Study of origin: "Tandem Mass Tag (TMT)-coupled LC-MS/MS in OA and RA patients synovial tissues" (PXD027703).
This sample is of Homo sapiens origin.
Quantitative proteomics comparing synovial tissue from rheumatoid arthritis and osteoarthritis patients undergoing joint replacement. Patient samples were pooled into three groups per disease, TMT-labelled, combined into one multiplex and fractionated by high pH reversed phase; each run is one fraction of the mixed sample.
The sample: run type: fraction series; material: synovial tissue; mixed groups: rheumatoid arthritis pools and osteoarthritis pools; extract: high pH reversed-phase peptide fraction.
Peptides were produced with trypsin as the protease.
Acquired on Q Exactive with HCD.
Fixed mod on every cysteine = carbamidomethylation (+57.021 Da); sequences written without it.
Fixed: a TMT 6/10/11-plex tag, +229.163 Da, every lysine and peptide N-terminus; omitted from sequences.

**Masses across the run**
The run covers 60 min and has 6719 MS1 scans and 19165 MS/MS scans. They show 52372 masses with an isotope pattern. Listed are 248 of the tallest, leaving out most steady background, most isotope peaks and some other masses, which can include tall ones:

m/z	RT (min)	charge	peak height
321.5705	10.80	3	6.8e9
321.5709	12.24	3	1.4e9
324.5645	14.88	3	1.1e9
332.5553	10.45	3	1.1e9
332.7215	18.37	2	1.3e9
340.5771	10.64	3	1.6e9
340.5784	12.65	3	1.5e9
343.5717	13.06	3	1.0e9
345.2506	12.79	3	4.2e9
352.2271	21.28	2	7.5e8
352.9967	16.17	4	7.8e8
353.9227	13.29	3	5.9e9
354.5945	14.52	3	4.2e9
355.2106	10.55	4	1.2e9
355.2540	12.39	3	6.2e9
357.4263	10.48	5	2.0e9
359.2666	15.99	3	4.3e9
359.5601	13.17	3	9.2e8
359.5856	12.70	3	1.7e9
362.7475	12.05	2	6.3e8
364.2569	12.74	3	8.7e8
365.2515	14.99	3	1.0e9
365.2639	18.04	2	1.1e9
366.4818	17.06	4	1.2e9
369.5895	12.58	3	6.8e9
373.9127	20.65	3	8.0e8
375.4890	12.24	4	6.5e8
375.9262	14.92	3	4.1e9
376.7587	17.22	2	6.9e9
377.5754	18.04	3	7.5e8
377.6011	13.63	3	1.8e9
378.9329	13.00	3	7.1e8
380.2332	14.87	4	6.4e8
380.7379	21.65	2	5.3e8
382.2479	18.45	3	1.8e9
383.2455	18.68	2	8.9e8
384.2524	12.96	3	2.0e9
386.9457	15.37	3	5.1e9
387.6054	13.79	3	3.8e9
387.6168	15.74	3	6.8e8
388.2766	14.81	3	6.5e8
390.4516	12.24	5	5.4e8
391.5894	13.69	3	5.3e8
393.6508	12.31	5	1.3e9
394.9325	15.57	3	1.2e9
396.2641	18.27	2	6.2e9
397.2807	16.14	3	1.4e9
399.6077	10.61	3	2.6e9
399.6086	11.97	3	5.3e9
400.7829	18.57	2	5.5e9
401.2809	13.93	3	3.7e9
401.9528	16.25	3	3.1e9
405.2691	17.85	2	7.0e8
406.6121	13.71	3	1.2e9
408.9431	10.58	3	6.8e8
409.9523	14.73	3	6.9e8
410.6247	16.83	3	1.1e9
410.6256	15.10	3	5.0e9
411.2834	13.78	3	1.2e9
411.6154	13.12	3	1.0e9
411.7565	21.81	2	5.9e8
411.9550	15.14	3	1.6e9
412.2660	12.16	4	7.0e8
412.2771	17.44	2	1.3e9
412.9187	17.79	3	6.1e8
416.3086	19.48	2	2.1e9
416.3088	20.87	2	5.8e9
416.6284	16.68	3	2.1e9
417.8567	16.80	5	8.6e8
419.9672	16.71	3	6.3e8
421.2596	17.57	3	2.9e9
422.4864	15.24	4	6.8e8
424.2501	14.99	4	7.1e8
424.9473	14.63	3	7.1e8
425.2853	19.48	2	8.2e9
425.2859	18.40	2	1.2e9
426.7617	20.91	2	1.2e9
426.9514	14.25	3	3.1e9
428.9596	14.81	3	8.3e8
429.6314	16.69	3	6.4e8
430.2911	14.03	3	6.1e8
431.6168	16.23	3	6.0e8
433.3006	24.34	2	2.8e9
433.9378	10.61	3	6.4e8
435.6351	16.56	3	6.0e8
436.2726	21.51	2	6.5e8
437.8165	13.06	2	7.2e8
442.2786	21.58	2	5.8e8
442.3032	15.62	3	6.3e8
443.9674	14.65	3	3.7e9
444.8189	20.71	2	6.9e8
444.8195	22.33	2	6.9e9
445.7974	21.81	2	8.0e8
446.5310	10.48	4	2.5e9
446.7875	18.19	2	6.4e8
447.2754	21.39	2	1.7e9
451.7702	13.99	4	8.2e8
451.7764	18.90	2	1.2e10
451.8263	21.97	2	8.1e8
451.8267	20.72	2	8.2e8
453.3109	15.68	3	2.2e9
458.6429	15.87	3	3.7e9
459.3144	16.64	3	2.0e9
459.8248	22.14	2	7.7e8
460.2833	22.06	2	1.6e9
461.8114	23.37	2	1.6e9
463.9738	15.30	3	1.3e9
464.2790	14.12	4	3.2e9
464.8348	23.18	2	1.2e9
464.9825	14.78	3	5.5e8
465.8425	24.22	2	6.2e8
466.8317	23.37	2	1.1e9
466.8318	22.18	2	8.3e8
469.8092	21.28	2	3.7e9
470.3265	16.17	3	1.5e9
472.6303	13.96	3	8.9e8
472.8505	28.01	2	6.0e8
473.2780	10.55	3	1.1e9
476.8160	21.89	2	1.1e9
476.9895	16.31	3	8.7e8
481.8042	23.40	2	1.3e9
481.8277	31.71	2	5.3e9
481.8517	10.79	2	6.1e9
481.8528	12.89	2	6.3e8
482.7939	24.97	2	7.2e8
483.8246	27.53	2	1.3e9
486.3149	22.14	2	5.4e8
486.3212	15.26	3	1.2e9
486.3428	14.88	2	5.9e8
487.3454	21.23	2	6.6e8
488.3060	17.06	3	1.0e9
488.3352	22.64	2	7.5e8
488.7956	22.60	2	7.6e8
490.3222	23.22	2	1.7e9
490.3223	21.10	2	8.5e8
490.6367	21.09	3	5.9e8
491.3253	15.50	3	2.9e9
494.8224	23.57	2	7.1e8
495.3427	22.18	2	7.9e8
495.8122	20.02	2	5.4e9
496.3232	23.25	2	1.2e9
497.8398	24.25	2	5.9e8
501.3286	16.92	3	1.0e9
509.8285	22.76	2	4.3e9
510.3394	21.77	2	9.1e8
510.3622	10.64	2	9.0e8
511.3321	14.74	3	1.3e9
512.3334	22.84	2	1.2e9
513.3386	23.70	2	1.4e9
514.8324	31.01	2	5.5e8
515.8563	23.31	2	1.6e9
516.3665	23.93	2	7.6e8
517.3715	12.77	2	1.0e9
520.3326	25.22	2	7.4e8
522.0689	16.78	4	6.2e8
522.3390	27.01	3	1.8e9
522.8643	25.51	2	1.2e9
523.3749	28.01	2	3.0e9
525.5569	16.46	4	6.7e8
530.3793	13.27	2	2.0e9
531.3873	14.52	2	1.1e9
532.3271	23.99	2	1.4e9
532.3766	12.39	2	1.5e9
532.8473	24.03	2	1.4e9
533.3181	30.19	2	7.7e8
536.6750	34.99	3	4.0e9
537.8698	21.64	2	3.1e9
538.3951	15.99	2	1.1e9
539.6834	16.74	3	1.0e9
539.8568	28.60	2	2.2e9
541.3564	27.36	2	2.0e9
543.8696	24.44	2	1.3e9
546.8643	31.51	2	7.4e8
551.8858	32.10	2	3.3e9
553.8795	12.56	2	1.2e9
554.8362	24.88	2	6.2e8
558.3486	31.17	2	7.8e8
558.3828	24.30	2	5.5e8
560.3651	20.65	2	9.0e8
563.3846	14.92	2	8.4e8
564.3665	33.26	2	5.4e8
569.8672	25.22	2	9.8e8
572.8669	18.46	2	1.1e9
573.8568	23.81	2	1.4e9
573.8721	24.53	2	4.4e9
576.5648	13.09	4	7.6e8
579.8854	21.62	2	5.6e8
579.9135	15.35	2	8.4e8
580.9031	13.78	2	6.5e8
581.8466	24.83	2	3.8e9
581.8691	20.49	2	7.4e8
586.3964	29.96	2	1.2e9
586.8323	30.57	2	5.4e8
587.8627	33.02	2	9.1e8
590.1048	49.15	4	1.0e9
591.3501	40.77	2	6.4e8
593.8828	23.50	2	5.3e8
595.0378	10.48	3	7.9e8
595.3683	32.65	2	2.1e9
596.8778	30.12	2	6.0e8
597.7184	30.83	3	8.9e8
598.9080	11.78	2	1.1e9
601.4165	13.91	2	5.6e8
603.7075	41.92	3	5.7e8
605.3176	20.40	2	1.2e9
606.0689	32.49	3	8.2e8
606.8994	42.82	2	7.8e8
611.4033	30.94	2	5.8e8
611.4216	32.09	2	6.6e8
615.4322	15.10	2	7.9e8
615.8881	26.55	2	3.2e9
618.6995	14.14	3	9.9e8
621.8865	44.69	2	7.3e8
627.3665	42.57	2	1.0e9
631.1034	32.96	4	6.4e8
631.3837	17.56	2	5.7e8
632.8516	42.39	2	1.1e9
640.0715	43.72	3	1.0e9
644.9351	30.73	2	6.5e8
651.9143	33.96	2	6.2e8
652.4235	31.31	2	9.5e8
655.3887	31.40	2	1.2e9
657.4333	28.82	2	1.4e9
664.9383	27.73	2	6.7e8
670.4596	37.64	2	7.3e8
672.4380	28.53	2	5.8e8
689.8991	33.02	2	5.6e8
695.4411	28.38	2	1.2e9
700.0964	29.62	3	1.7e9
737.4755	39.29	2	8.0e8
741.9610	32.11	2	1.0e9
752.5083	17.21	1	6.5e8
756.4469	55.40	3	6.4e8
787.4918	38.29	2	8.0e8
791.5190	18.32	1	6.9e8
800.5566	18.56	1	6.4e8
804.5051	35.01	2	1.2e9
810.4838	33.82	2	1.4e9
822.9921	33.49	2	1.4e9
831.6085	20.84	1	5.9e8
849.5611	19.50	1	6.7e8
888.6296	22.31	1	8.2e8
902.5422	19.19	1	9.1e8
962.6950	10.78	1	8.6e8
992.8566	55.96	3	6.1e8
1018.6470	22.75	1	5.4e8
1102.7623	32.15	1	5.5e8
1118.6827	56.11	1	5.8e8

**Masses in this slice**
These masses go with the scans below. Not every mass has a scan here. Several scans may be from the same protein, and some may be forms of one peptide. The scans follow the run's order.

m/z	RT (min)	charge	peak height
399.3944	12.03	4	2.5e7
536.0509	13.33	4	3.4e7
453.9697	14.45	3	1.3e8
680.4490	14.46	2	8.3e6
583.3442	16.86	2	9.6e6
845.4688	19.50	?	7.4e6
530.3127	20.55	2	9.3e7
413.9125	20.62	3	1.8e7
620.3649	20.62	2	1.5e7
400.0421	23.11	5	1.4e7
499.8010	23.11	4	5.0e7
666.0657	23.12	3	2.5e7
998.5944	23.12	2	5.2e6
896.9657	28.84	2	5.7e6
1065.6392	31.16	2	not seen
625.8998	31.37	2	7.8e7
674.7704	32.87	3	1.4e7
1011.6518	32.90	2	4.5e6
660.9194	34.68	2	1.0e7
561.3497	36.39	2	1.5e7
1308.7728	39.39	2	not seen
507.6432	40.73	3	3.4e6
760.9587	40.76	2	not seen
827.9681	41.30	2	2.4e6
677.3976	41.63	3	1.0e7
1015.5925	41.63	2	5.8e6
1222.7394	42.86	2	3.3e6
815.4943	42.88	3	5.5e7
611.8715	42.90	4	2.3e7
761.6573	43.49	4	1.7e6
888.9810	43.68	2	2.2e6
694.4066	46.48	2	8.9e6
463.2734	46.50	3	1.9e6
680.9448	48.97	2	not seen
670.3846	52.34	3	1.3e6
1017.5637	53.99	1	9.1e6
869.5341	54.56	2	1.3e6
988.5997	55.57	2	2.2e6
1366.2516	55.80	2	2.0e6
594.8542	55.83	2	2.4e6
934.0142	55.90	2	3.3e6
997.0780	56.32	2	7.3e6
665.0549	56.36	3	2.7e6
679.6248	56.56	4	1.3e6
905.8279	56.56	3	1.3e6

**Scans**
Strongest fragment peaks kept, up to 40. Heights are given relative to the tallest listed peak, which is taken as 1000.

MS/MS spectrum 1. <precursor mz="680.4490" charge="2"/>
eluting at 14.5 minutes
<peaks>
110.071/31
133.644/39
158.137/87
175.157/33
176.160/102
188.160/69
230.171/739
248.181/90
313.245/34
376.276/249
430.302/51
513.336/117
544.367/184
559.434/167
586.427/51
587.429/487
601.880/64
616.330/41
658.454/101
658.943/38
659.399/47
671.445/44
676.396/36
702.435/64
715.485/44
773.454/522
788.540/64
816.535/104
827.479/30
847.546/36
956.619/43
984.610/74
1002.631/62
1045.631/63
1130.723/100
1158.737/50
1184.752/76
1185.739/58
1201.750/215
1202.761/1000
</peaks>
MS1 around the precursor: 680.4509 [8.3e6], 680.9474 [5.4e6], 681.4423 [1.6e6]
Assignment: KAGTPAK (confidence 99%)
Protein: Troponin T, fast skeletal muscle (TNNT3, P45378)
Explained peaks:
230.17,tag ion
376.28,y1
544.37,y3
559.43,a1
587.43,b1
671.45,precursor-H2O++
702.44,y5
715.49,b3
788.54,a4
816.54,b4

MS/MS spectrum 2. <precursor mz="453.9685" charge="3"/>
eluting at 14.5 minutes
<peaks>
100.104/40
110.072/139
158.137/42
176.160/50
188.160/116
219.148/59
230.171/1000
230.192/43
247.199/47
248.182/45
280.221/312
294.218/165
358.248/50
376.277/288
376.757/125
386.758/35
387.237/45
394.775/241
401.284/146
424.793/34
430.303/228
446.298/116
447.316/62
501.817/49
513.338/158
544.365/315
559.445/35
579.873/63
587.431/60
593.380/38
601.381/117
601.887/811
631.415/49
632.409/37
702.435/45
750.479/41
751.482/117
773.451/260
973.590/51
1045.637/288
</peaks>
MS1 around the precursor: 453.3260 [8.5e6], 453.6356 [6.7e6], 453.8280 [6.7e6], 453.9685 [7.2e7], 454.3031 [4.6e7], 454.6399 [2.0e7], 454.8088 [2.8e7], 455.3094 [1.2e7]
The same neutral mass as scan 1, in a different charge state and at about the same time. Shared peaks include that scan's b1, y1, y3 and y5.
Assignment: KAGTPAK (confidence 99%)
Protein: Troponin T, fast skeletal muscle (TNNT3, P45378)
Explained peaks:
230.17,tag ion
294.22,b1++
358.25,b3++
376.28,y1
387.24,y6++
447.32,y2
544.37,y3
587.43,b1
702.44,y5

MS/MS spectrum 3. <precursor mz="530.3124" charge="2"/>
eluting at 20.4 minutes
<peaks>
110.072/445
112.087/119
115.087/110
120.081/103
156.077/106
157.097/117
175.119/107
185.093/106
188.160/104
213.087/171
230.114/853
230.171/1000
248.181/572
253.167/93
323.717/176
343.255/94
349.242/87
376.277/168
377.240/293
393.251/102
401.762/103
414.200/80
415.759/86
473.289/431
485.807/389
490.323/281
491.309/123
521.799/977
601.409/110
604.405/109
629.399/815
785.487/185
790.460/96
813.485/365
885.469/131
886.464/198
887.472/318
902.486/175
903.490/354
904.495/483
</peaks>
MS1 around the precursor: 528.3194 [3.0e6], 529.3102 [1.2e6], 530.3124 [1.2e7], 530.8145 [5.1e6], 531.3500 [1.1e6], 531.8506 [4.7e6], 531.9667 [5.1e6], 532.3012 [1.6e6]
Assignment: FLRPSPN (confidence 90%)
Protein: Target of Nesh-SH3 (ABI3BP, Q7Z7G0)
Explained peaks:
112.09,R-NH3 immonium
120.08,F immonium
213.09,y2-NH3
230.11,y2
230.17,tag ion
349.24,a1
377.24,b1
414.20,y4
415.76,b5++
490.32,b2
521.80,precursor-NH3++
629.40,b3-NH3
813.49,b5-NH3

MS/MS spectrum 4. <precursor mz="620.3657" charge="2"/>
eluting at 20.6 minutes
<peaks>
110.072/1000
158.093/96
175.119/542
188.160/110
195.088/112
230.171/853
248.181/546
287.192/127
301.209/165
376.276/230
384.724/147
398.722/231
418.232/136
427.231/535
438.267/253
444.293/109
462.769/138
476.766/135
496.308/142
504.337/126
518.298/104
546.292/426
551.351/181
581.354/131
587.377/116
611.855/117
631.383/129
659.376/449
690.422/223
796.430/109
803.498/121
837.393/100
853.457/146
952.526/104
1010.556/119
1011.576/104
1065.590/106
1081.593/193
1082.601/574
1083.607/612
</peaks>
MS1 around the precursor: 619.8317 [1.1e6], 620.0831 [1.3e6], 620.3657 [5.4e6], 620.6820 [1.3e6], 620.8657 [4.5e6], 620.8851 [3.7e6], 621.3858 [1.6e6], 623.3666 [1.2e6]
Assignment: GMQLHGVLR (confidence 99%)
Protein: Extended synaptotagmin-1 (ESYT1, Q9BSJ8)
Explained peaks:
110.07,H immonium
158.09,y1-NH3
175.12,y1
195.09,internal HG
230.17,tag ion
287.19,b1
398.72,b5++
418.23,b2
427.23,b6++
444.29,y4
476.77,b7++
518.30,a3
546.29,b3
581.35,y5
611.86,precursor-NH3++
631.38,a4
659.38,b4
796.43,b5
853.46,b6
952.53,b7

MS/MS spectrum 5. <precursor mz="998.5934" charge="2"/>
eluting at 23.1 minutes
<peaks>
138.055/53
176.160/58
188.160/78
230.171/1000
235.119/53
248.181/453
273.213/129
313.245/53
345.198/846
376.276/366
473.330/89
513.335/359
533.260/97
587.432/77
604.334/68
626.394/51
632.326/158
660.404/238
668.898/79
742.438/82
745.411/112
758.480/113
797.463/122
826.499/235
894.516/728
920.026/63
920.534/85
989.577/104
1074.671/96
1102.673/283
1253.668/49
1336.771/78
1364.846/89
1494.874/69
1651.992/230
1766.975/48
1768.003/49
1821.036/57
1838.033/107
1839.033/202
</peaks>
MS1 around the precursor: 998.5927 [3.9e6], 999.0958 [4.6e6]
Assignment: N[Deamidated]GMVLKPHFHK (confidence 99%)
Protein: Large ribosomal subunit protein eL13 (RPL13, P26373)
Explained peaks:
230.17,tag ion
235.12,internal PH
345.20,b1
376.28,y1
513.34,y2
533.26,b3
604.33,a4
626.39,y6++
632.33,b4
660.40,y3
668.90,b8++
745.41,b5
797.46,y4
826.50,y10++
894.52,y5
1074.67,a6
1102.67,b6
1651.99,y10

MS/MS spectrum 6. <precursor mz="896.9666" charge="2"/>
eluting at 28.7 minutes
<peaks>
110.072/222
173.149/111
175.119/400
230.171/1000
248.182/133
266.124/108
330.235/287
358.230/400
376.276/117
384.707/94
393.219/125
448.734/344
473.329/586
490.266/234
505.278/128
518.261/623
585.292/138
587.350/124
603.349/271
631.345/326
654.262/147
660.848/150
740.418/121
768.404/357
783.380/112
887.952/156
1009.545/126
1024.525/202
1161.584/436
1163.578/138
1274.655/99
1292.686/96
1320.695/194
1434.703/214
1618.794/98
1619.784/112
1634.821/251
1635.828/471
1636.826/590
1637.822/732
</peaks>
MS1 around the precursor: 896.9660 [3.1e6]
Assignment: no confident match

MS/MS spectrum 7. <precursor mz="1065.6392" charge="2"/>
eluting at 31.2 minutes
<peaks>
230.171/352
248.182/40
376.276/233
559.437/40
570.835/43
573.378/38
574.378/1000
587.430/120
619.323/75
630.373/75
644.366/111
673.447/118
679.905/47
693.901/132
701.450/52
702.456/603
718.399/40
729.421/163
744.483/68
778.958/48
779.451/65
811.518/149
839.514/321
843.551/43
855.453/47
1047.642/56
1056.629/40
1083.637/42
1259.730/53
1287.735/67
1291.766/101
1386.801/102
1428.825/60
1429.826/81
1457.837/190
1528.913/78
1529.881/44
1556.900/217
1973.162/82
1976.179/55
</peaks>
Assignment: KDHPFGFVAVPTK (confidence 99%)
Protein: SUMO-conjugating enzyme UBC9 (UBE2I, P63279)
Explained peaks:
230.17,tag ion
376.28,y1
559.44,a1
570.84,b6++
574.38,y3
587.43,b1
619.32,internal PFGFVA
644.37,b7++
673.45,y4
693.90,b8++
702.46,b2
729.42,b9++
744.48,y5
778.96,b10++
811.52,a3
839.51,b3
843.55,y6
1047.64,y8
1056.63,precursor-H2O++
1083.64,b5
1259.73,a7
1287.74,b7
1291.77,y10
1386.80,b8
1428.83,y11
1429.83,y11 M+1
1457.84,b9
1528.91,a10
1556.90,b10

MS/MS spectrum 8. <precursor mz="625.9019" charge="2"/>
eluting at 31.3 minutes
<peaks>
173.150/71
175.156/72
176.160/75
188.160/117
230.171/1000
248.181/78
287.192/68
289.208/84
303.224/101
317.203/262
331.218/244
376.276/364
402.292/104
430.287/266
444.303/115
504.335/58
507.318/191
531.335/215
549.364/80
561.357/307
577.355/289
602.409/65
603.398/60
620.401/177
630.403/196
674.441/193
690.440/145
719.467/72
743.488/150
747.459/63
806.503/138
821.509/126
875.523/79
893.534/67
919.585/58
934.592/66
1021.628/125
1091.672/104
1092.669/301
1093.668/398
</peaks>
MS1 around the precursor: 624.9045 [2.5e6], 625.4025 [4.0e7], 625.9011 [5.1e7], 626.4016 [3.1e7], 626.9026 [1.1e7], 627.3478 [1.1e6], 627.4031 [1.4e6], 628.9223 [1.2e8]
Assignment: SLFLGQK (confidence 99%)
Protein: Core histone macro-H2A.1 (MACROH2A1, O75367)
Explained peaks:
230.17,tag ion
289.21,a1
317.20,b1
376.28,y1
402.29,a2
430.29,b2
504.34,y2
549.36,a3
561.36,y3
577.36,b3
674.44,y4
690.44,b4
719.47,a5
747.46,b5
821.51,y5
875.52,b6
934.59,y6

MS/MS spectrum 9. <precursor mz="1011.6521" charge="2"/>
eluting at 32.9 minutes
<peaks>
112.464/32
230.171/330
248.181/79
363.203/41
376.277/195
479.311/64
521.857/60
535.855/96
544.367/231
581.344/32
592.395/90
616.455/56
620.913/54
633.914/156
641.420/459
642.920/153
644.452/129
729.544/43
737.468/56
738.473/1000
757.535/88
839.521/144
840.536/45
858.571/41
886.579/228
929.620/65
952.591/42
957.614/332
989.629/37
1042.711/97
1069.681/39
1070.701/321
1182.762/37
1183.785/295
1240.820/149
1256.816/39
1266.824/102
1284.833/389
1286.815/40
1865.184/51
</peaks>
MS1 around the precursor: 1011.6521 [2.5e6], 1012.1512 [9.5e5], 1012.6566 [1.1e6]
Assignment: GKLEAIITPPPAK (confidence 99%)
Protein: Core histone macro-H2A.1 (MACROH2A1, O75367)
Explained peaks:
230.17,tag ion
363.20,internal PPPA
376.28,y1
535.86,b6++
544.37,y3
592.40,b7++
616.46,a2
633.91,b8-H2O++
641.42,y4
642.92,b8++
644.45,b2
729.54,a3
738.47,y5
757.54,b3
839.52,y6
886.58,b4
929.62,a5
957.61,b5
1042.71,a6
1070.70,b6
1183.79,b7
1266.82,b8-H2O
1284.83,b8

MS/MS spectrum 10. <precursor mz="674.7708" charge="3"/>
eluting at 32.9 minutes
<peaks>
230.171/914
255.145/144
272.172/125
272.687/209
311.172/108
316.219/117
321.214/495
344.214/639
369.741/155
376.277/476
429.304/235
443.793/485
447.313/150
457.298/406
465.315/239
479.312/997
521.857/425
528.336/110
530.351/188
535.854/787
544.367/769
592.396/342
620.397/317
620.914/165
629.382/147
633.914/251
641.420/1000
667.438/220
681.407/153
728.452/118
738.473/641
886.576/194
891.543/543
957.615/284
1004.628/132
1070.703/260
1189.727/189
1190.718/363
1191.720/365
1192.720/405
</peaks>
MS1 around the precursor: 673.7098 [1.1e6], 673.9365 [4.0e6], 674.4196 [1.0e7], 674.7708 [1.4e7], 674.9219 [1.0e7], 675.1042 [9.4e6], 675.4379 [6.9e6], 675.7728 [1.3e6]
Same neutral mass as scan 9, at another charge and at about the same time. Recurring here: scan 9's b5, b6, b6++, b7++, y1, y3, y4 and y5.
Assignment: GKLEAIITPPPAK (confidence 99%)
Protein: Core histone macro-H2A.1 (MACROH2A1, O75367)
Explained peaks:
230.17,tag ion
272.69,y3++
321.21,y4++
369.74,y5++
376.28,y1
429.30,y2-H2O
443.79,b4++
447.31,y2
479.31,b5++
535.85,b6++
544.37,y3
592.40,b7++
633.91,b8-H2O++
641.42,y4
738.47,y5
886.58,b4
957.62,b5
1070.70,b6

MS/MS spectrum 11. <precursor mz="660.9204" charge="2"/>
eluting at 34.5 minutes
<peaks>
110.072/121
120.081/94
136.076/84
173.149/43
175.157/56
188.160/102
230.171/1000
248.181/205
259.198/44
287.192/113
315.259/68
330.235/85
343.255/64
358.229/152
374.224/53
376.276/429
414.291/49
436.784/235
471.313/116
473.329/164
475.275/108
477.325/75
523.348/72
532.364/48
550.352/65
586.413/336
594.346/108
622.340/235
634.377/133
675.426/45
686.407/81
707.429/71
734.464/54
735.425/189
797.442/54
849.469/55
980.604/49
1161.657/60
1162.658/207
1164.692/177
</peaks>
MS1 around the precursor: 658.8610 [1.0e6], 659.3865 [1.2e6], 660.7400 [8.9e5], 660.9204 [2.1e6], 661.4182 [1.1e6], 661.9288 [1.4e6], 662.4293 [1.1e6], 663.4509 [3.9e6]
Assignment: GSTFLPLK (confidence 99%)
Protein: Platelet-derived growth factor receptor beta (PDGFRB, P09619)
Explained peaks:
120.08,F immonium
230.17,tag ion
259.20,a1
287.19,b1
374.22,b2
376.28,y1
475.28,b3
586.41,y3
594.35,a4
622.34,b4
707.43,a5
735.43,b5
Likely co-fragmented peptide: GAIYYFK (2+), giving b2 358.23, b3 471.31, y2 523.35, b4 634.38, y3 686.41, b5 797.44, y4 849.47

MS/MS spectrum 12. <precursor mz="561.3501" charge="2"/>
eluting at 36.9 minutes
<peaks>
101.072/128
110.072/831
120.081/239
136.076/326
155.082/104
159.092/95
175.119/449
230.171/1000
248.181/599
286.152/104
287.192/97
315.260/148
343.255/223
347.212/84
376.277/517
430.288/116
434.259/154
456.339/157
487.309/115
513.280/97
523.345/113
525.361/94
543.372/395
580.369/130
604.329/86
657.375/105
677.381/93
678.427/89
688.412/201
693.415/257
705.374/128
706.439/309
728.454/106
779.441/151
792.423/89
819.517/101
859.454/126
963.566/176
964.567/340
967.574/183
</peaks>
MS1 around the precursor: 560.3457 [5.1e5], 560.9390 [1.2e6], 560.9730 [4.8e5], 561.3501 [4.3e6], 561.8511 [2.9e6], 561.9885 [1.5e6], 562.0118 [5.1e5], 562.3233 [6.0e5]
Assignment: LLSYIQR (confidence 99%)
Protein: Deoxynucleoside triphosphate triphosphohydrolase SAMHD1 (SAMHD1, Q9Y3Z3)
Explained peaks:
101.07,Q immonium
136.08,Y immonium
175.12,y1
230.17,tag ion
286.15,y2-NH3
315.26,a1
343.26,b1
456.34,b2
525.36,b3-H2O
543.37,b3
706.44,b4
779.44,y6
819.52,b5

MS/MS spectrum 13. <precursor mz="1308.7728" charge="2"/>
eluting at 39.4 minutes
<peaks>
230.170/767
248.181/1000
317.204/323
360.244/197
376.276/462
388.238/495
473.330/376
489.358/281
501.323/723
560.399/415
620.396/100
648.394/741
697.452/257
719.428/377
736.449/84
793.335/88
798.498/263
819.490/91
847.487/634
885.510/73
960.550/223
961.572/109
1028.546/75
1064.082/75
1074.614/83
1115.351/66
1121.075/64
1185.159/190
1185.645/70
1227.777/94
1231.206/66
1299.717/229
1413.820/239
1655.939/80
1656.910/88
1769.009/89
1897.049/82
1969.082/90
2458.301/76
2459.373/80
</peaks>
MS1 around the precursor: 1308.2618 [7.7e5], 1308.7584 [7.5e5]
Assignment: no confident match

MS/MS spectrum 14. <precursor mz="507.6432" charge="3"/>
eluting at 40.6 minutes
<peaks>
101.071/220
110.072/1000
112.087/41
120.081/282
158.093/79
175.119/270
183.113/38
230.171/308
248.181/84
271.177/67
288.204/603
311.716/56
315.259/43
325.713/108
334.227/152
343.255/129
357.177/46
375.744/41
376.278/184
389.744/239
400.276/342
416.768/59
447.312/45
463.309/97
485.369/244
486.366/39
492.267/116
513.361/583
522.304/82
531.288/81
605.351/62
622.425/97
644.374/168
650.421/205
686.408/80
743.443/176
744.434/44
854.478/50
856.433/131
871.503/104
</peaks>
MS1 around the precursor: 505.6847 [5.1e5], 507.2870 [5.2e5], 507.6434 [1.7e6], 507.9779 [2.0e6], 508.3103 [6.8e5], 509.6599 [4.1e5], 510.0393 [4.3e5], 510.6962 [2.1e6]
Assignment: LGLHQVLQDLR (confidence 99%)
Protein: Protein diaphanous homolog 1 (DIAPH1, O60610)
Explained peaks:
101.07,Q immonium
110.07,H immonium
112.09,R-NH3 immonium
158.09,y1-NH3
175.12,y1
230.17,tag ion
271.18,y2-NH3
288.20,y2
315.26,a1
325.71,b4++
343.26,b1
357.18,internal LQD
389.74,b5++
400.28,b2
485.37,a3
513.36,b3
531.29,y4
622.43,a4
644.37,y5
650.42,b4
743.44,y6
854.48,y7-NH3
871.50,y7

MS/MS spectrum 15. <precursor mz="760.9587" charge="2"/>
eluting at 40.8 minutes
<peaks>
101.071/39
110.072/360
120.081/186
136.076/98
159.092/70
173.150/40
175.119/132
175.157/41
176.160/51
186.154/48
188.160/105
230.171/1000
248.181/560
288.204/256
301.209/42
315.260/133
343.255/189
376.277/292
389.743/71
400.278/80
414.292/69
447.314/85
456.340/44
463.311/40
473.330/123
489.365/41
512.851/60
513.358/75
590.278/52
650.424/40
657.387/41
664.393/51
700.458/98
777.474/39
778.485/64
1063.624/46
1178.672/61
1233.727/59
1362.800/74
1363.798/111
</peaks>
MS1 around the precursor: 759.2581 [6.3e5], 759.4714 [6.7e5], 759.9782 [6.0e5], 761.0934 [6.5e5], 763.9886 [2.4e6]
The same neutral mass as scan 14, at another charge and at about the same time. Shared peaks include scan 14's b1, b2, b3, b4, b5++, y1 and y2.
Assignment: LGLHQVLQDLR (confidence 99%)
Protein: Protein diaphanous homolog 1 (DIAPH1, O60610)
Explained peaks:
101.07,Q immonium
110.07,H immonium
175.12,y1
230.17,tag ion
288.20,y2
315.26,a1
343.26,b1
389.74,b5++
400.28,b2
513.36,b3
650.42,b4
778.49,b5
1178.67,y10
1233.73,b9

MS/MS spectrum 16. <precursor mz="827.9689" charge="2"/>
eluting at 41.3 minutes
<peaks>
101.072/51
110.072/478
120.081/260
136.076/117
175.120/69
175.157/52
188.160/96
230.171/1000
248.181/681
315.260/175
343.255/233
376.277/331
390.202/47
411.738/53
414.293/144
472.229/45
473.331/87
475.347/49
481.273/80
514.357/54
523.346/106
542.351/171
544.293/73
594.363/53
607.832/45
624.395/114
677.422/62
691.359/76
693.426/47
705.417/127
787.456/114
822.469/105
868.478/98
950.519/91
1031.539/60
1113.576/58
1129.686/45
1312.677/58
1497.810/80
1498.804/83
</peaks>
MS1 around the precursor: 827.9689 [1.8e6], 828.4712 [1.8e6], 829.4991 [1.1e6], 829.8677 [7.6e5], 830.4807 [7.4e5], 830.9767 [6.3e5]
Assignment: IAQYYYTFK (confidence 99%)
Protein: Coagulation factor XIII B chain (F13B, P05160)
Explained peaks:
101.07,Q immonium
120.08,F immonium
136.08,Y immonium
230.17,tag ion
315.26,a1
343.26,b1
376.28,y1
414.29,b2
514.36,a3
523.35,y2
542.35,b3
624.40,y3
677.42,a4
705.42,b4
787.46,y4
868.48,b5
950.52,y5
1031.54,b6
1113.58,y6
1312.68,y8

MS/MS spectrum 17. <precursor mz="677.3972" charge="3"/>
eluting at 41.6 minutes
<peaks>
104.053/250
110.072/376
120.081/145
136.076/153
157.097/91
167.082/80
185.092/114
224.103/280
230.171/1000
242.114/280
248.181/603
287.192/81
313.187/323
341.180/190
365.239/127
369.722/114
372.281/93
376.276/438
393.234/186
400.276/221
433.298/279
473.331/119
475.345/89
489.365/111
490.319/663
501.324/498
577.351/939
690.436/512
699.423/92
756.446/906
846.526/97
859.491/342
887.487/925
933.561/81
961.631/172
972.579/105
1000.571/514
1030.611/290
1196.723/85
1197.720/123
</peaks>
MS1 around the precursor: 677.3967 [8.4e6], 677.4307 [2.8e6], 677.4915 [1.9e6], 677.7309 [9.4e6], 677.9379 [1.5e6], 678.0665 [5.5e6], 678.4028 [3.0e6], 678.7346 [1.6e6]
Assignment: GLTPTGMLPSGVLSGGK (confidence 99%)
Protein: Protein phosphatase 3 catalytic subunit alpha (PPP3CA, Q08209)
Explained peaks:
104.05,M immonium
157.10,internal GV
167.08,internal PS-H2O
185.09,internal PS
224.10,internal PSG-H2O
230.17,tag ion
242.11,internal PSG
287.19,b1
341.18,internal PSGV
372.28,a2
376.28,y1
400.28,b2
433.30,y2
473.33,a3
490.32,y3
501.32,b3
577.35,y4
690.44,y5
699.42,b5
756.45,b6
846.53,y7
859.49,a7
887.49,b7
933.56,y8
972.58,a8
1000.57,b8
1030.61,y9

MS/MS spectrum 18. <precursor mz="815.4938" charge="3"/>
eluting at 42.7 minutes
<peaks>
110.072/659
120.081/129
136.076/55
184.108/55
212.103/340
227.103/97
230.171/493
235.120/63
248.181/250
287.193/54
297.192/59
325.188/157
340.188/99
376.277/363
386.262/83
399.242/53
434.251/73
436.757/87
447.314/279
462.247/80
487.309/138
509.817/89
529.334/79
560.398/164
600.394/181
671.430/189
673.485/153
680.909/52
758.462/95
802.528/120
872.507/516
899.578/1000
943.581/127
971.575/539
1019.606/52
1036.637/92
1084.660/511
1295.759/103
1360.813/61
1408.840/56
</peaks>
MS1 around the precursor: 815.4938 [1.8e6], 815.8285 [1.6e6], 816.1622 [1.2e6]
Assignment: GVTIASGGVLPNIHPELLAK (confidence 99%)
Protein: Core histone macro-H2A.1 (MACROH2A1, O75367)
Explained peaks:
110.07,H immonium
184.11,internal PN-CO
212.10,internal PN
227.10,internal PE
230.17,tag ion
235.12,internal HP
287.19,b1
325.19,internal LPN
340.19,internal PEL
376.28,y1
386.26,b2
447.31,y2
462.25,internal PNIH
487.31,b3
509.82,y7-H2O++
560.40,y3
600.39,b4
671.43,b5
673.49,y4
680.91,y10++
758.46,b6
802.53,y5
872.51,b8
899.58,y6
943.58,a9
971.58,b9
1019.61,y7-NH3
1036.64,y7
1084.66,b10
1295.76,b12
1360.81,y10
1408.84,b13

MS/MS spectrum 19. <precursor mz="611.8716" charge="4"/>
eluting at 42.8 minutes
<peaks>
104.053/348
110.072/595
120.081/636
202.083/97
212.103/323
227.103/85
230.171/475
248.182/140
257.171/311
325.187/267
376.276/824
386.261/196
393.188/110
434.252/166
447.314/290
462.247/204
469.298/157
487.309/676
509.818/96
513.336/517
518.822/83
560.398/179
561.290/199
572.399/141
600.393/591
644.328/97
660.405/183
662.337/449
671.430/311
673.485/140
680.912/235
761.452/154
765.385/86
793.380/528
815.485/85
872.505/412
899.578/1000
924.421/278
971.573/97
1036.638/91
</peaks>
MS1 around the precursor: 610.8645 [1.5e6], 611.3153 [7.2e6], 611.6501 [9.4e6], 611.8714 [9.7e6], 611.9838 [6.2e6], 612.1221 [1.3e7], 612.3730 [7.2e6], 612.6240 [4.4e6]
The same neutral mass as scan 18, at another charge and at about the same time. The peaks in common include that scan's b9, y1, y2, y3, y4, y6, y7 and y10++.
Assignment: GVTIASGGVLPNIHPELLAK (confidence 99%)
Protein: Core histone macro-H2A.1 (MACROH2A1, O75367)
Explained peaks:
110.07,H immonium
202.08,internal SGG
212.10,internal PN
227.10,internal PE
230.17,tag ion
325.19,internal LPN
376.28,y1
386.26,b2
447.31,y2
462.25,internal PNIH
469.30,b3-H2O
487.31,b3
509.82,y7-H2O++
518.82,y7++
560.40,y3
572.40,a4
600.39,b4
671.43,b5
673.49,y4
680.91,y10++
815.49,b7
872.51,b8
899.58,y6
971.57,b9
1036.64,y7

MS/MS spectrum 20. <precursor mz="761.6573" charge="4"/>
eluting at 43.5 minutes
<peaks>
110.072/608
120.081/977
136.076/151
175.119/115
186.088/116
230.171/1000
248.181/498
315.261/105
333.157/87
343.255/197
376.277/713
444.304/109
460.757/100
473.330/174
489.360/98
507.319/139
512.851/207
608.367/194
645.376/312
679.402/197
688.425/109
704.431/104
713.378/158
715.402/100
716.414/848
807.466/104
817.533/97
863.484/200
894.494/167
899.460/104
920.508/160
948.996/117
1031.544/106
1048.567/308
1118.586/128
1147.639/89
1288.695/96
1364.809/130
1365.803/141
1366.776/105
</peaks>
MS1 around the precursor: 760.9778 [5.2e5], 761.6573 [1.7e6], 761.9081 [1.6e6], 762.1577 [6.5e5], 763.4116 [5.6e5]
Assignment: TLGSGAFGQVVEATAHGLSHSQATMK (confidence 98%)
Protein: Platelet-derived growth factor receptor beta (PDGFRB, P09619)
Explained peaks:
110.07,H immonium
120.08,F immonium
186.09,internal GQ
230.17,tag ion
333.16,internal FGQ
376.28,y1
444.30,b2
473.33,a3
507.32,y2
608.37,y3
645.38,b5
679.40,y4
688.43,a6
713.38,y11++
716.41,b6
807.47,y5
863.48,b7
894.49,y6
899.46,y15++
920.51,b8
949.00,y16++
1031.54,y7
1048.57,b9
1118.59,y8
1147.64,b10
1288.70,y10

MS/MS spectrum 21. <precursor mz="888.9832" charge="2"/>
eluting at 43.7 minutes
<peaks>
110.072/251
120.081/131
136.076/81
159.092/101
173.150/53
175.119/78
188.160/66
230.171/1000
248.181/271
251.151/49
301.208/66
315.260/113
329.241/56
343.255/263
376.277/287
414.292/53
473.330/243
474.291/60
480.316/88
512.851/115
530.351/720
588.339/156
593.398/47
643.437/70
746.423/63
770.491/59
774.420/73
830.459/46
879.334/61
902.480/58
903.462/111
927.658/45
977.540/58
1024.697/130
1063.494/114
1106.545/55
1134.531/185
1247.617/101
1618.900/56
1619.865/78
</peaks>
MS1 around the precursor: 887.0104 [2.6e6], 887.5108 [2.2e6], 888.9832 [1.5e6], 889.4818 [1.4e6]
Assignment: LMNWECAIPGK (confidence 99%)
Protein: SUMO-conjugating enzyme UBC9 (UBE2I, P63279)
Explained peaks:
159.09,W immonium
230.17,tag ion
315.26,a1
343.26,b1
376.28,y1
474.29,b2
530.35,y3
588.34,b3
643.44,y4
746.42,a4
774.42,b4
903.46,b5
1063.49,b6
1134.53,b7
1247.62,b8

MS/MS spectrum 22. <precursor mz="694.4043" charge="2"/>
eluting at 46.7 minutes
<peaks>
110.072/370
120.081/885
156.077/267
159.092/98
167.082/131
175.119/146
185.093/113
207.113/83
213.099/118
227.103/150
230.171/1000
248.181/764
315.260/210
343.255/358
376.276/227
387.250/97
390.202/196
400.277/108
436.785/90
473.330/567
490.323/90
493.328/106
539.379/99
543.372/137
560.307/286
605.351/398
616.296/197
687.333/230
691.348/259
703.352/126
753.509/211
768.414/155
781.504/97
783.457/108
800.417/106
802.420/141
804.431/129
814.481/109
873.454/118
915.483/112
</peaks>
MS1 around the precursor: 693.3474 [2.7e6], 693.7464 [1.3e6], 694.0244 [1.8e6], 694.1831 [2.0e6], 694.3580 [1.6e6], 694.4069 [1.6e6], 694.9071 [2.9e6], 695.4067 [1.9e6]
Assignment: LFDYFPK (confidence 99%)
Protein: Cytochrome c1, heme protein, mitochondrial (CYC1, P08574)
Explained peaks:
120.08,F immonium
230.17,tag ion
315.26,a1
343.26,b1
376.28,y1
473.33,y2
490.32,b2
605.35,b3
768.41,b4
783.46,y4
915.48,b5

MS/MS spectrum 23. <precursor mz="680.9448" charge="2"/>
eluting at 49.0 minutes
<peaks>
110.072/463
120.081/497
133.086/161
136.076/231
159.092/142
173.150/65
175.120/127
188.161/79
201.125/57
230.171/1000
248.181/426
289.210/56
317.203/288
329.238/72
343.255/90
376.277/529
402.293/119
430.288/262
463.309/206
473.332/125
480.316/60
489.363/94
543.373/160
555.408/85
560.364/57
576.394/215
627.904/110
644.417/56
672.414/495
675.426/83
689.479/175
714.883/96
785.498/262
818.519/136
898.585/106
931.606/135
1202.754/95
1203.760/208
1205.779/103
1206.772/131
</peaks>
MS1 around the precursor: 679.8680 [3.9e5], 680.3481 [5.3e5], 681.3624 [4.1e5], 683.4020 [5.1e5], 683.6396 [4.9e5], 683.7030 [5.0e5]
Assignment: SILEILSK (confidence 99%)
Protein: Serine-protein kinase ATM (ATM, Q13315)
Explained peaks:
201.13,internal LS
230.17,tag ion
289.21,a1
317.20,b1
376.28,y1
402.29,a2
430.29,b2
463.31,y2
543.37,b3
576.39,y3
644.42,a4
672.41,b4
689.48,y4
785.50,b5
818.52,y5
898.59,b6
931.61,y6

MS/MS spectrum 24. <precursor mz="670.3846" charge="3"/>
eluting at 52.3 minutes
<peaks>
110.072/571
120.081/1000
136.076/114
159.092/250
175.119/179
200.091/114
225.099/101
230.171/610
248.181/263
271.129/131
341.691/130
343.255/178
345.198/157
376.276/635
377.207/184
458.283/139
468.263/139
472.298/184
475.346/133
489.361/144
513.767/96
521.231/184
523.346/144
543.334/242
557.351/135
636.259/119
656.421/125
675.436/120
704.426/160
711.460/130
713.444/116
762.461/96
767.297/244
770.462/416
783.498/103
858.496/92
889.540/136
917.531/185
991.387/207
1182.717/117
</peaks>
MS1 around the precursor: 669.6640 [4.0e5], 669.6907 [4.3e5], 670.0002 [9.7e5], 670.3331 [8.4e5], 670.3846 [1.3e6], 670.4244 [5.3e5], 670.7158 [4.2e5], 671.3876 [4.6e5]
Assignment: LPASLM[Oxidation]FEISDALK (confidence 99%)
Protein: Target of Nesh-SH3 (ABI3BP, Q7Z7G0)
Explained peaks:
120.08,F immonium
230.17,tag ion
343.26,b1
376.28,y1
489.36,y2
711.46,b5
762.46,y5
858.50,b6

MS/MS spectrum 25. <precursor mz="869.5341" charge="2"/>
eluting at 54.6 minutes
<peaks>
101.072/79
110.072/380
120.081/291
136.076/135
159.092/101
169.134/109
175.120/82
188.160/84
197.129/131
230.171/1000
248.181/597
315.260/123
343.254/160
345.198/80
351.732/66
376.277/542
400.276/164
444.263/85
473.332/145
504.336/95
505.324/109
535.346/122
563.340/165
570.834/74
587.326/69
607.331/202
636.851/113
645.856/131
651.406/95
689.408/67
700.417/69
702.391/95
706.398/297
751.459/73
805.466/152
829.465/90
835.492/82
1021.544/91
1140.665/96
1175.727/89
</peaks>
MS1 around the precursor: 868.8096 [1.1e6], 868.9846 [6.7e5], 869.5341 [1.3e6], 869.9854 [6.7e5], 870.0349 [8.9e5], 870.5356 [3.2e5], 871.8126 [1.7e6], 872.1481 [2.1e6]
Assignment: IGYPITLFVEK (confidence 99%)
Protein: Heat shock protein HSP 90-alpha (HSP90AA1, P07900) (or a close relative)
Explained peaks:
120.08,F immonium
136.08,Y immonium
230.17,tag ion
315.26,a1
343.25,b1
376.28,y1
400.28,b2
505.32,y2
535.35,a3
563.34,b3
689.41,y10-H2O++
751.46,y4
1175.73,y8

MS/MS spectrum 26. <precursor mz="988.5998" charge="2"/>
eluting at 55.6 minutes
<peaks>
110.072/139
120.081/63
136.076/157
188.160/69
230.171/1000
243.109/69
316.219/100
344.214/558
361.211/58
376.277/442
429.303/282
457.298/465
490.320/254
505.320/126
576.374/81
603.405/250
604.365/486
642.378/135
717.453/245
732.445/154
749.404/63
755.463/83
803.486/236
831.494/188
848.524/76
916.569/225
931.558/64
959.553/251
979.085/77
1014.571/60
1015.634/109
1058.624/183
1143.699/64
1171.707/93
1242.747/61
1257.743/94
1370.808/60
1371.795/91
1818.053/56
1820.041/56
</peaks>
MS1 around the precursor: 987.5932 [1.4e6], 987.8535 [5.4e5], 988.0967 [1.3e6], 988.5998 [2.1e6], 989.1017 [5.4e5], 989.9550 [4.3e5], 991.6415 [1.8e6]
Assignment: NIFLNQVLAEINK isolated at M+2 (confidence 99%)
Protein: Exocyst complex component 4 (EXOC4, Q96A65)
Explained peaks:
120.08,F immonium
230.17,tag ion
243.11,internal NQ
316.22,a1
344.21,b1
376.28,y1
429.30,a2
457.30,b2
490.32,y2
576.37,a3
603.41,y3
604.37,b3
717.45,b4
732.45,y4
803.49,y5
831.49,b5
916.57,y6
931.56,a6
959.55,b6
979.09,precursor-NH3++
1015.63,y7
1058.62,b7
1143.70,y8
1171.71,b8
1242.75,b9
1257.74,y9
1371.80,b10

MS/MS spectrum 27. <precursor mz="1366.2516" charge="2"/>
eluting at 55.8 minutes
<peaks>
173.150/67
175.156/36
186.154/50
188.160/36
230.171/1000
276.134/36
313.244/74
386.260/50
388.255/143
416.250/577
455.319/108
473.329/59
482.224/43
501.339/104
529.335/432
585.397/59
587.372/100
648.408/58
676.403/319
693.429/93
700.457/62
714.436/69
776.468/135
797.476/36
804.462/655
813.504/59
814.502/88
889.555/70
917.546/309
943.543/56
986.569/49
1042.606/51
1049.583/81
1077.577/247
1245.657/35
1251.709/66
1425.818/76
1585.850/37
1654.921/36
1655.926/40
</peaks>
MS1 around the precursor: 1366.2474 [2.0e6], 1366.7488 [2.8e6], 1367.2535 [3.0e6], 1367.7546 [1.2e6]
Assignment: WIFQICPATETIVENLKPN (confidence 99%)
Protein: Target of Nesh-SH3 (ABI3BP, Q7Z7G0)
Explained peaks:
230.17,tag ion
276.13,internal FQ
388.26,a1
416.25,b1
455.32,internal KP
501.34,a2
529.34,b2
585.40,internal NLK
587.37,y3
648.41,a3
676.40,b3
700.46,y4
714.44,internal ENLK
776.47,a4
797.48,y5-NH3
804.46,b4
814.50,y5
889.56,a5
917.55,b5
943.54,y6
1042.61,y7
1049.58,a6
1077.58,b6
1245.66,b8
1251.71,b17++
1654.92,y13
1655.93,y13 M+1

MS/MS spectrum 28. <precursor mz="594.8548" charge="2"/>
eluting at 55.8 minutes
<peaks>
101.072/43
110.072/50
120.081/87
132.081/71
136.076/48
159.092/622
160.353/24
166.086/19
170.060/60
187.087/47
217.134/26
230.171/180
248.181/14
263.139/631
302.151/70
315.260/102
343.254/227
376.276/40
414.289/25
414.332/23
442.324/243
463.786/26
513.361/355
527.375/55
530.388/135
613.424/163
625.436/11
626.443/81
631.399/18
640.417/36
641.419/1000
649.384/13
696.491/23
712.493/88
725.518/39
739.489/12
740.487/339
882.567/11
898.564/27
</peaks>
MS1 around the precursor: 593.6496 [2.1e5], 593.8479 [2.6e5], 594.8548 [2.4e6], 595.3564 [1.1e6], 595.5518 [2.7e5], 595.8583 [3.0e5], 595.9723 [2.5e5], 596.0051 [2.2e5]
Assignment: IVAQVWPF (confidence 99%)
Protein: Extended synaptotagmin-1 (ESYT1, Q9BSJ8)
Explained peaks:
101.07,Q immonium
120.08,F immonium
159.09,W immonium
166.09,y1
230.17,tag ion
263.14,y2
315.26,a1
343.25,b1
414.33,a2
442.32,b2
513.36,b3
613.42,a4
641.42,b4
712.49,a5
740.49,b5

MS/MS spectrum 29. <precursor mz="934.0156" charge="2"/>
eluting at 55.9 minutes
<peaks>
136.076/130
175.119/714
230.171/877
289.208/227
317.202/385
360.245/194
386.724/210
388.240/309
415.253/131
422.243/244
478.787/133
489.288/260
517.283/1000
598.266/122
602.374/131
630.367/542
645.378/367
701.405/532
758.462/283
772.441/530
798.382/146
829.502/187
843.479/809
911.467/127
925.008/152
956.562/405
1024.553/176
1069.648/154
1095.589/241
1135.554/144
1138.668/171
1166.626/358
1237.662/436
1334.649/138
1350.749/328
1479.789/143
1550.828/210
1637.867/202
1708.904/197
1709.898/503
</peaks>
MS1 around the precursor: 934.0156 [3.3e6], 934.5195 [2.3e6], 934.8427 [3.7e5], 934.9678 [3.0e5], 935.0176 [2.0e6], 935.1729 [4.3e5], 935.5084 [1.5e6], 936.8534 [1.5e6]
Assignment: SAELAAALLSIYMER (confidence 99%)
Protein: Extended synaptotagmin-1 (ESYT1, Q9BSJ8)
Explained peaks:
136.08,Y immonium
175.12,y1
230.17,tag ion
289.21,a1
317.20,b1
360.25,a2
388.24,b2
489.29,a3
517.28,b3
598.27,y4
602.37,a4
630.37,b4
701.41,b5
772.44,b6
798.38,y6
843.48,b7
911.47,y7
925.01,precursor-H2O++
956.56,b8
1024.55,y8
1069.65,b9
1095.59,y9
1138.67,b10-H2O
1166.63,y10
1237.66,y11
1350.75,y12
1479.79,y13
1550.83,y14

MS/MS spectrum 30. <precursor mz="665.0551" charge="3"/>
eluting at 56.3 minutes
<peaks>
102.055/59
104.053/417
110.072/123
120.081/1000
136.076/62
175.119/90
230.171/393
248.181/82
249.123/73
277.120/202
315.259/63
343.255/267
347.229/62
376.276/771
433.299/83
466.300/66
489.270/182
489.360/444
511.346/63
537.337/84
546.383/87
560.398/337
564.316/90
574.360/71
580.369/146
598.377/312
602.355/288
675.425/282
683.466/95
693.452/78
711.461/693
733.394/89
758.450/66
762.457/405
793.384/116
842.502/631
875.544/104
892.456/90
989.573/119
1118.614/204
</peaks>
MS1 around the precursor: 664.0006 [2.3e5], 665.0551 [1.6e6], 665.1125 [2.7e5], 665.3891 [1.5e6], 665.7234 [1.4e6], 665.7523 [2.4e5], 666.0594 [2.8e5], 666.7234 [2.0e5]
Compared with scan 24, the neutral mass is about 15.99 Da lighter. Shared peaks include that scan's b1, b5, y1, y2 and y5. Moved by the same mass: scan 24's b6 to 842.50.
Assignment: LPASLMFEISDALK (confidence 99%)
Protein: Target of Nesh-SH3 (ABI3BP, Q7Z7G0)
Explained peaks:
102.06,E immonium
104.05,M immonium
120.08,F immonium
230.17,tag ion
249.12,internal FE-CO
277.12,internal FE
315.26,a1
343.26,b1
376.28,y1
489.36,y2
511.35,b3
560.40,y3
580.37,b4-H2O
598.38,b4
675.43,y4
683.47,a5
693.45,b5-H2O
711.46,b5
733.39,y11-NH3++
762.46,y5
842.50,b6
875.54,y6
989.57,b7
1118.61,b8

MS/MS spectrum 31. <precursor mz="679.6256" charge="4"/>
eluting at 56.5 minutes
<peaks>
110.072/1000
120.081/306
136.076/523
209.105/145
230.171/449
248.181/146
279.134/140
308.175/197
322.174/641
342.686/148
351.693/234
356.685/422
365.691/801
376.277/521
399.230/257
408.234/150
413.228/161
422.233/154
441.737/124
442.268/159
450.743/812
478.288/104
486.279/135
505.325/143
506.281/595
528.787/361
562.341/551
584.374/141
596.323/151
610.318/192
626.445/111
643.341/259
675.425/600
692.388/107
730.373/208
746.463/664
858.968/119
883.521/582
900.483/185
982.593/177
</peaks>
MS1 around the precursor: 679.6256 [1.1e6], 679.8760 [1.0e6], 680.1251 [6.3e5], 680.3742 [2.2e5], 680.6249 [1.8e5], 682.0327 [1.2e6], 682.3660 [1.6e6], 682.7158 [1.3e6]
Assignment: FEHSLGVGYLAGCLVHALGEK (confidence 99%)
Protein: Deoxynucleoside triphosphate triphosphohydrolase SAMHD1 (SAMHD1, Q9Y3Z3)
Explained peaks:
110.07,H immonium
120.08,F immonium
136.08,Y immonium
209.11,internal HA
230.17,tag ion
308.18,internal VHA
322.17,b3++
356.69,b4-H2O++
365.69,b4++
376.28,y1
413.23,b5-H2O++
422.23,b5++
441.74,b6-H2O++
442.27,y6++
450.74,b6++
478.29,a2
506.28,b2
528.79,b8++
562.34,y3
610.32,b9++
643.34,b3
675.43,y4
692.39,y11++
730.37,b4
746.46,y5
858.97,y14++
883.52,y6
900.48,b6
982.59,y7

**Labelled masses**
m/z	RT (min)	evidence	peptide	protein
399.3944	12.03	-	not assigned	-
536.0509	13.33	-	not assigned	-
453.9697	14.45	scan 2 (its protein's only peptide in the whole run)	KAGTPAK	TNNT3 (rests on one peptide)
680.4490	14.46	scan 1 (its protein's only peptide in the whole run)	KAGTPAK	TNNT3 (rests on one peptide)
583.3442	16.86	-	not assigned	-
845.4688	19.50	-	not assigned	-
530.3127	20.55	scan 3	FLRPSPN	ABI3BP
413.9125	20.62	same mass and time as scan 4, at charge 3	GMQLHGVLR	ESYT1
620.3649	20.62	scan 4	GMQLHGVLR	ESYT1
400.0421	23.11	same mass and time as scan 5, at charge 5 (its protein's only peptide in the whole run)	N[Deamidated]GMVLKPHFHK	RPL13 (rests on one peptide)
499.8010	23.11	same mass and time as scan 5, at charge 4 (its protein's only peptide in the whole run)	N[Deamidated]GMVLKPHFHK	RPL13 (rests on one peptide)
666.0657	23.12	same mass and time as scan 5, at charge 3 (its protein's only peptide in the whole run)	N[Deamidated]GMVLKPHFHK	RPL13 (rests on one peptide)
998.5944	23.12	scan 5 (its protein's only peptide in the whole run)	N[Deamidated]GMVLKPHFHK	RPL13 (rests on one peptide)
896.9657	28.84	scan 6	not assigned	-
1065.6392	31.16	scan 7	KDHPFGFVAVPTK	UBE2I
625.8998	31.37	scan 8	SLFLGQK	MACROH2A1
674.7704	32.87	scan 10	GKLEAIITPPPAK	MACROH2A1
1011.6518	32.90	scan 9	GKLEAIITPPPAK	MACROH2A1
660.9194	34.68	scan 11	GSTFLPLK	PDGFRB
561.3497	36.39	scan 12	LLSYIQR	SAMHD1
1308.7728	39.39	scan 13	not assigned	-
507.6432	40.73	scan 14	LGLHQVLQDLR	DIAPH1
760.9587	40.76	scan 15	LGLHQVLQDLR	DIAPH1
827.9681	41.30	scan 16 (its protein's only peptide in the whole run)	IAQYYYTFK	F13B (rests on one peptide)
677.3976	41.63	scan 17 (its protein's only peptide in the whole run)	GLTPTGMLPSGVLSGGK	PPP3CA (rests on one peptide)
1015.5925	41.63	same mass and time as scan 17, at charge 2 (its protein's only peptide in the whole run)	GLTPTGMLPSGVLSGGK	PPP3CA (rests on one peptide)
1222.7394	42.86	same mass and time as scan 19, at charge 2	GVTIASGGVLPNIHPELLAK	MACROH2A1
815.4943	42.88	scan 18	GVTIASGGVLPNIHPELLAK	MACROH2A1
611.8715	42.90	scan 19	GVTIASGGVLPNIHPELLAK	MACROH2A1
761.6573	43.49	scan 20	TLGSGAFGQVVEATAHGLSHSQATMK	PDGFRB
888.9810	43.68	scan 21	LMNWECAIPGK	UBE2I
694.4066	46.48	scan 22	LFDYFPK	CYC1
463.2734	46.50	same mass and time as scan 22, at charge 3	LFDYFPK	CYC1
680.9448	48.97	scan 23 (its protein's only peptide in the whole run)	SILEILSK	ATM (rests on one peptide)
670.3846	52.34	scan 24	LPASLM[Oxidation]FEISDALK	ABI3BP
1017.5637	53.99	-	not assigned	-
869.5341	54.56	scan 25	IGYPITLFVEK	HSP90AA1 (or a close relative)
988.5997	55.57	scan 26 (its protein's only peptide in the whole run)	NIFLNQVLAEINK isolated at M+2	EXOC4 (rests on one peptide)
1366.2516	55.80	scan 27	WIFQICPATETIVENLKPN	ABI3BP
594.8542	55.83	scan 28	IVAQVWPF	ESYT1
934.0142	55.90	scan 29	SAELAAALLSIYMER	ESYT1
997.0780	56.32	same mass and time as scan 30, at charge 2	LPASLMFEISDALK	ABI3BP
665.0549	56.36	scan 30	LPASLMFEISDALK	ABI3BP
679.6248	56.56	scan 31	FEHSLGVGYLAGCLVHALGEK	SAMHD1
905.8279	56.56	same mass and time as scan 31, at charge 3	FEHSLGVGYLAGCLVHALGEK	SAMHD1

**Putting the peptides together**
- Scans 3, 24, 27 and 30: 3 peptides of Target of Nesh-SH3 (ABI3BP, Q7Z7G0). These scans cover residues 47-53, 169-187 and 287-300 of its 1068 residues.
- Scans 4, 28 and 29: 3 peptides of Extended synaptotagmin-1 (ESYT1, Q9BSJ8). These scans cover residues 145-152, 236-244 and 792-806 of its 1104 residues.
- Scans 7 and 21: 2 peptides of SUMO-conjugating enzyme UBC9 (UBE2I, P63279). These scans cover residues 18-30 and 38-48 of its 158 residues.
- Scans 8, 9, 10, 18 and 19: 3 peptides of Core histone macro-H2A.1 (MACROH2A1, O75367). These scans cover residues 97-116, 122-134 and 190-196 of its 369 residues.
- Scans 11 and 20: 2 peptides of Platelet-derived growth factor receptor beta (PDGFRB, P09619). These scans cover residues 605-630 and 861-868 of its 1106 residues.
- Scans 12 and 31: 2 peptides of Deoxynucleoside triphosphate triphosphohydrolase SAMHD1 (SAMHD1, Q9Y3Z3). These scans cover residues 100-106 and 165-185 of its 626 residues.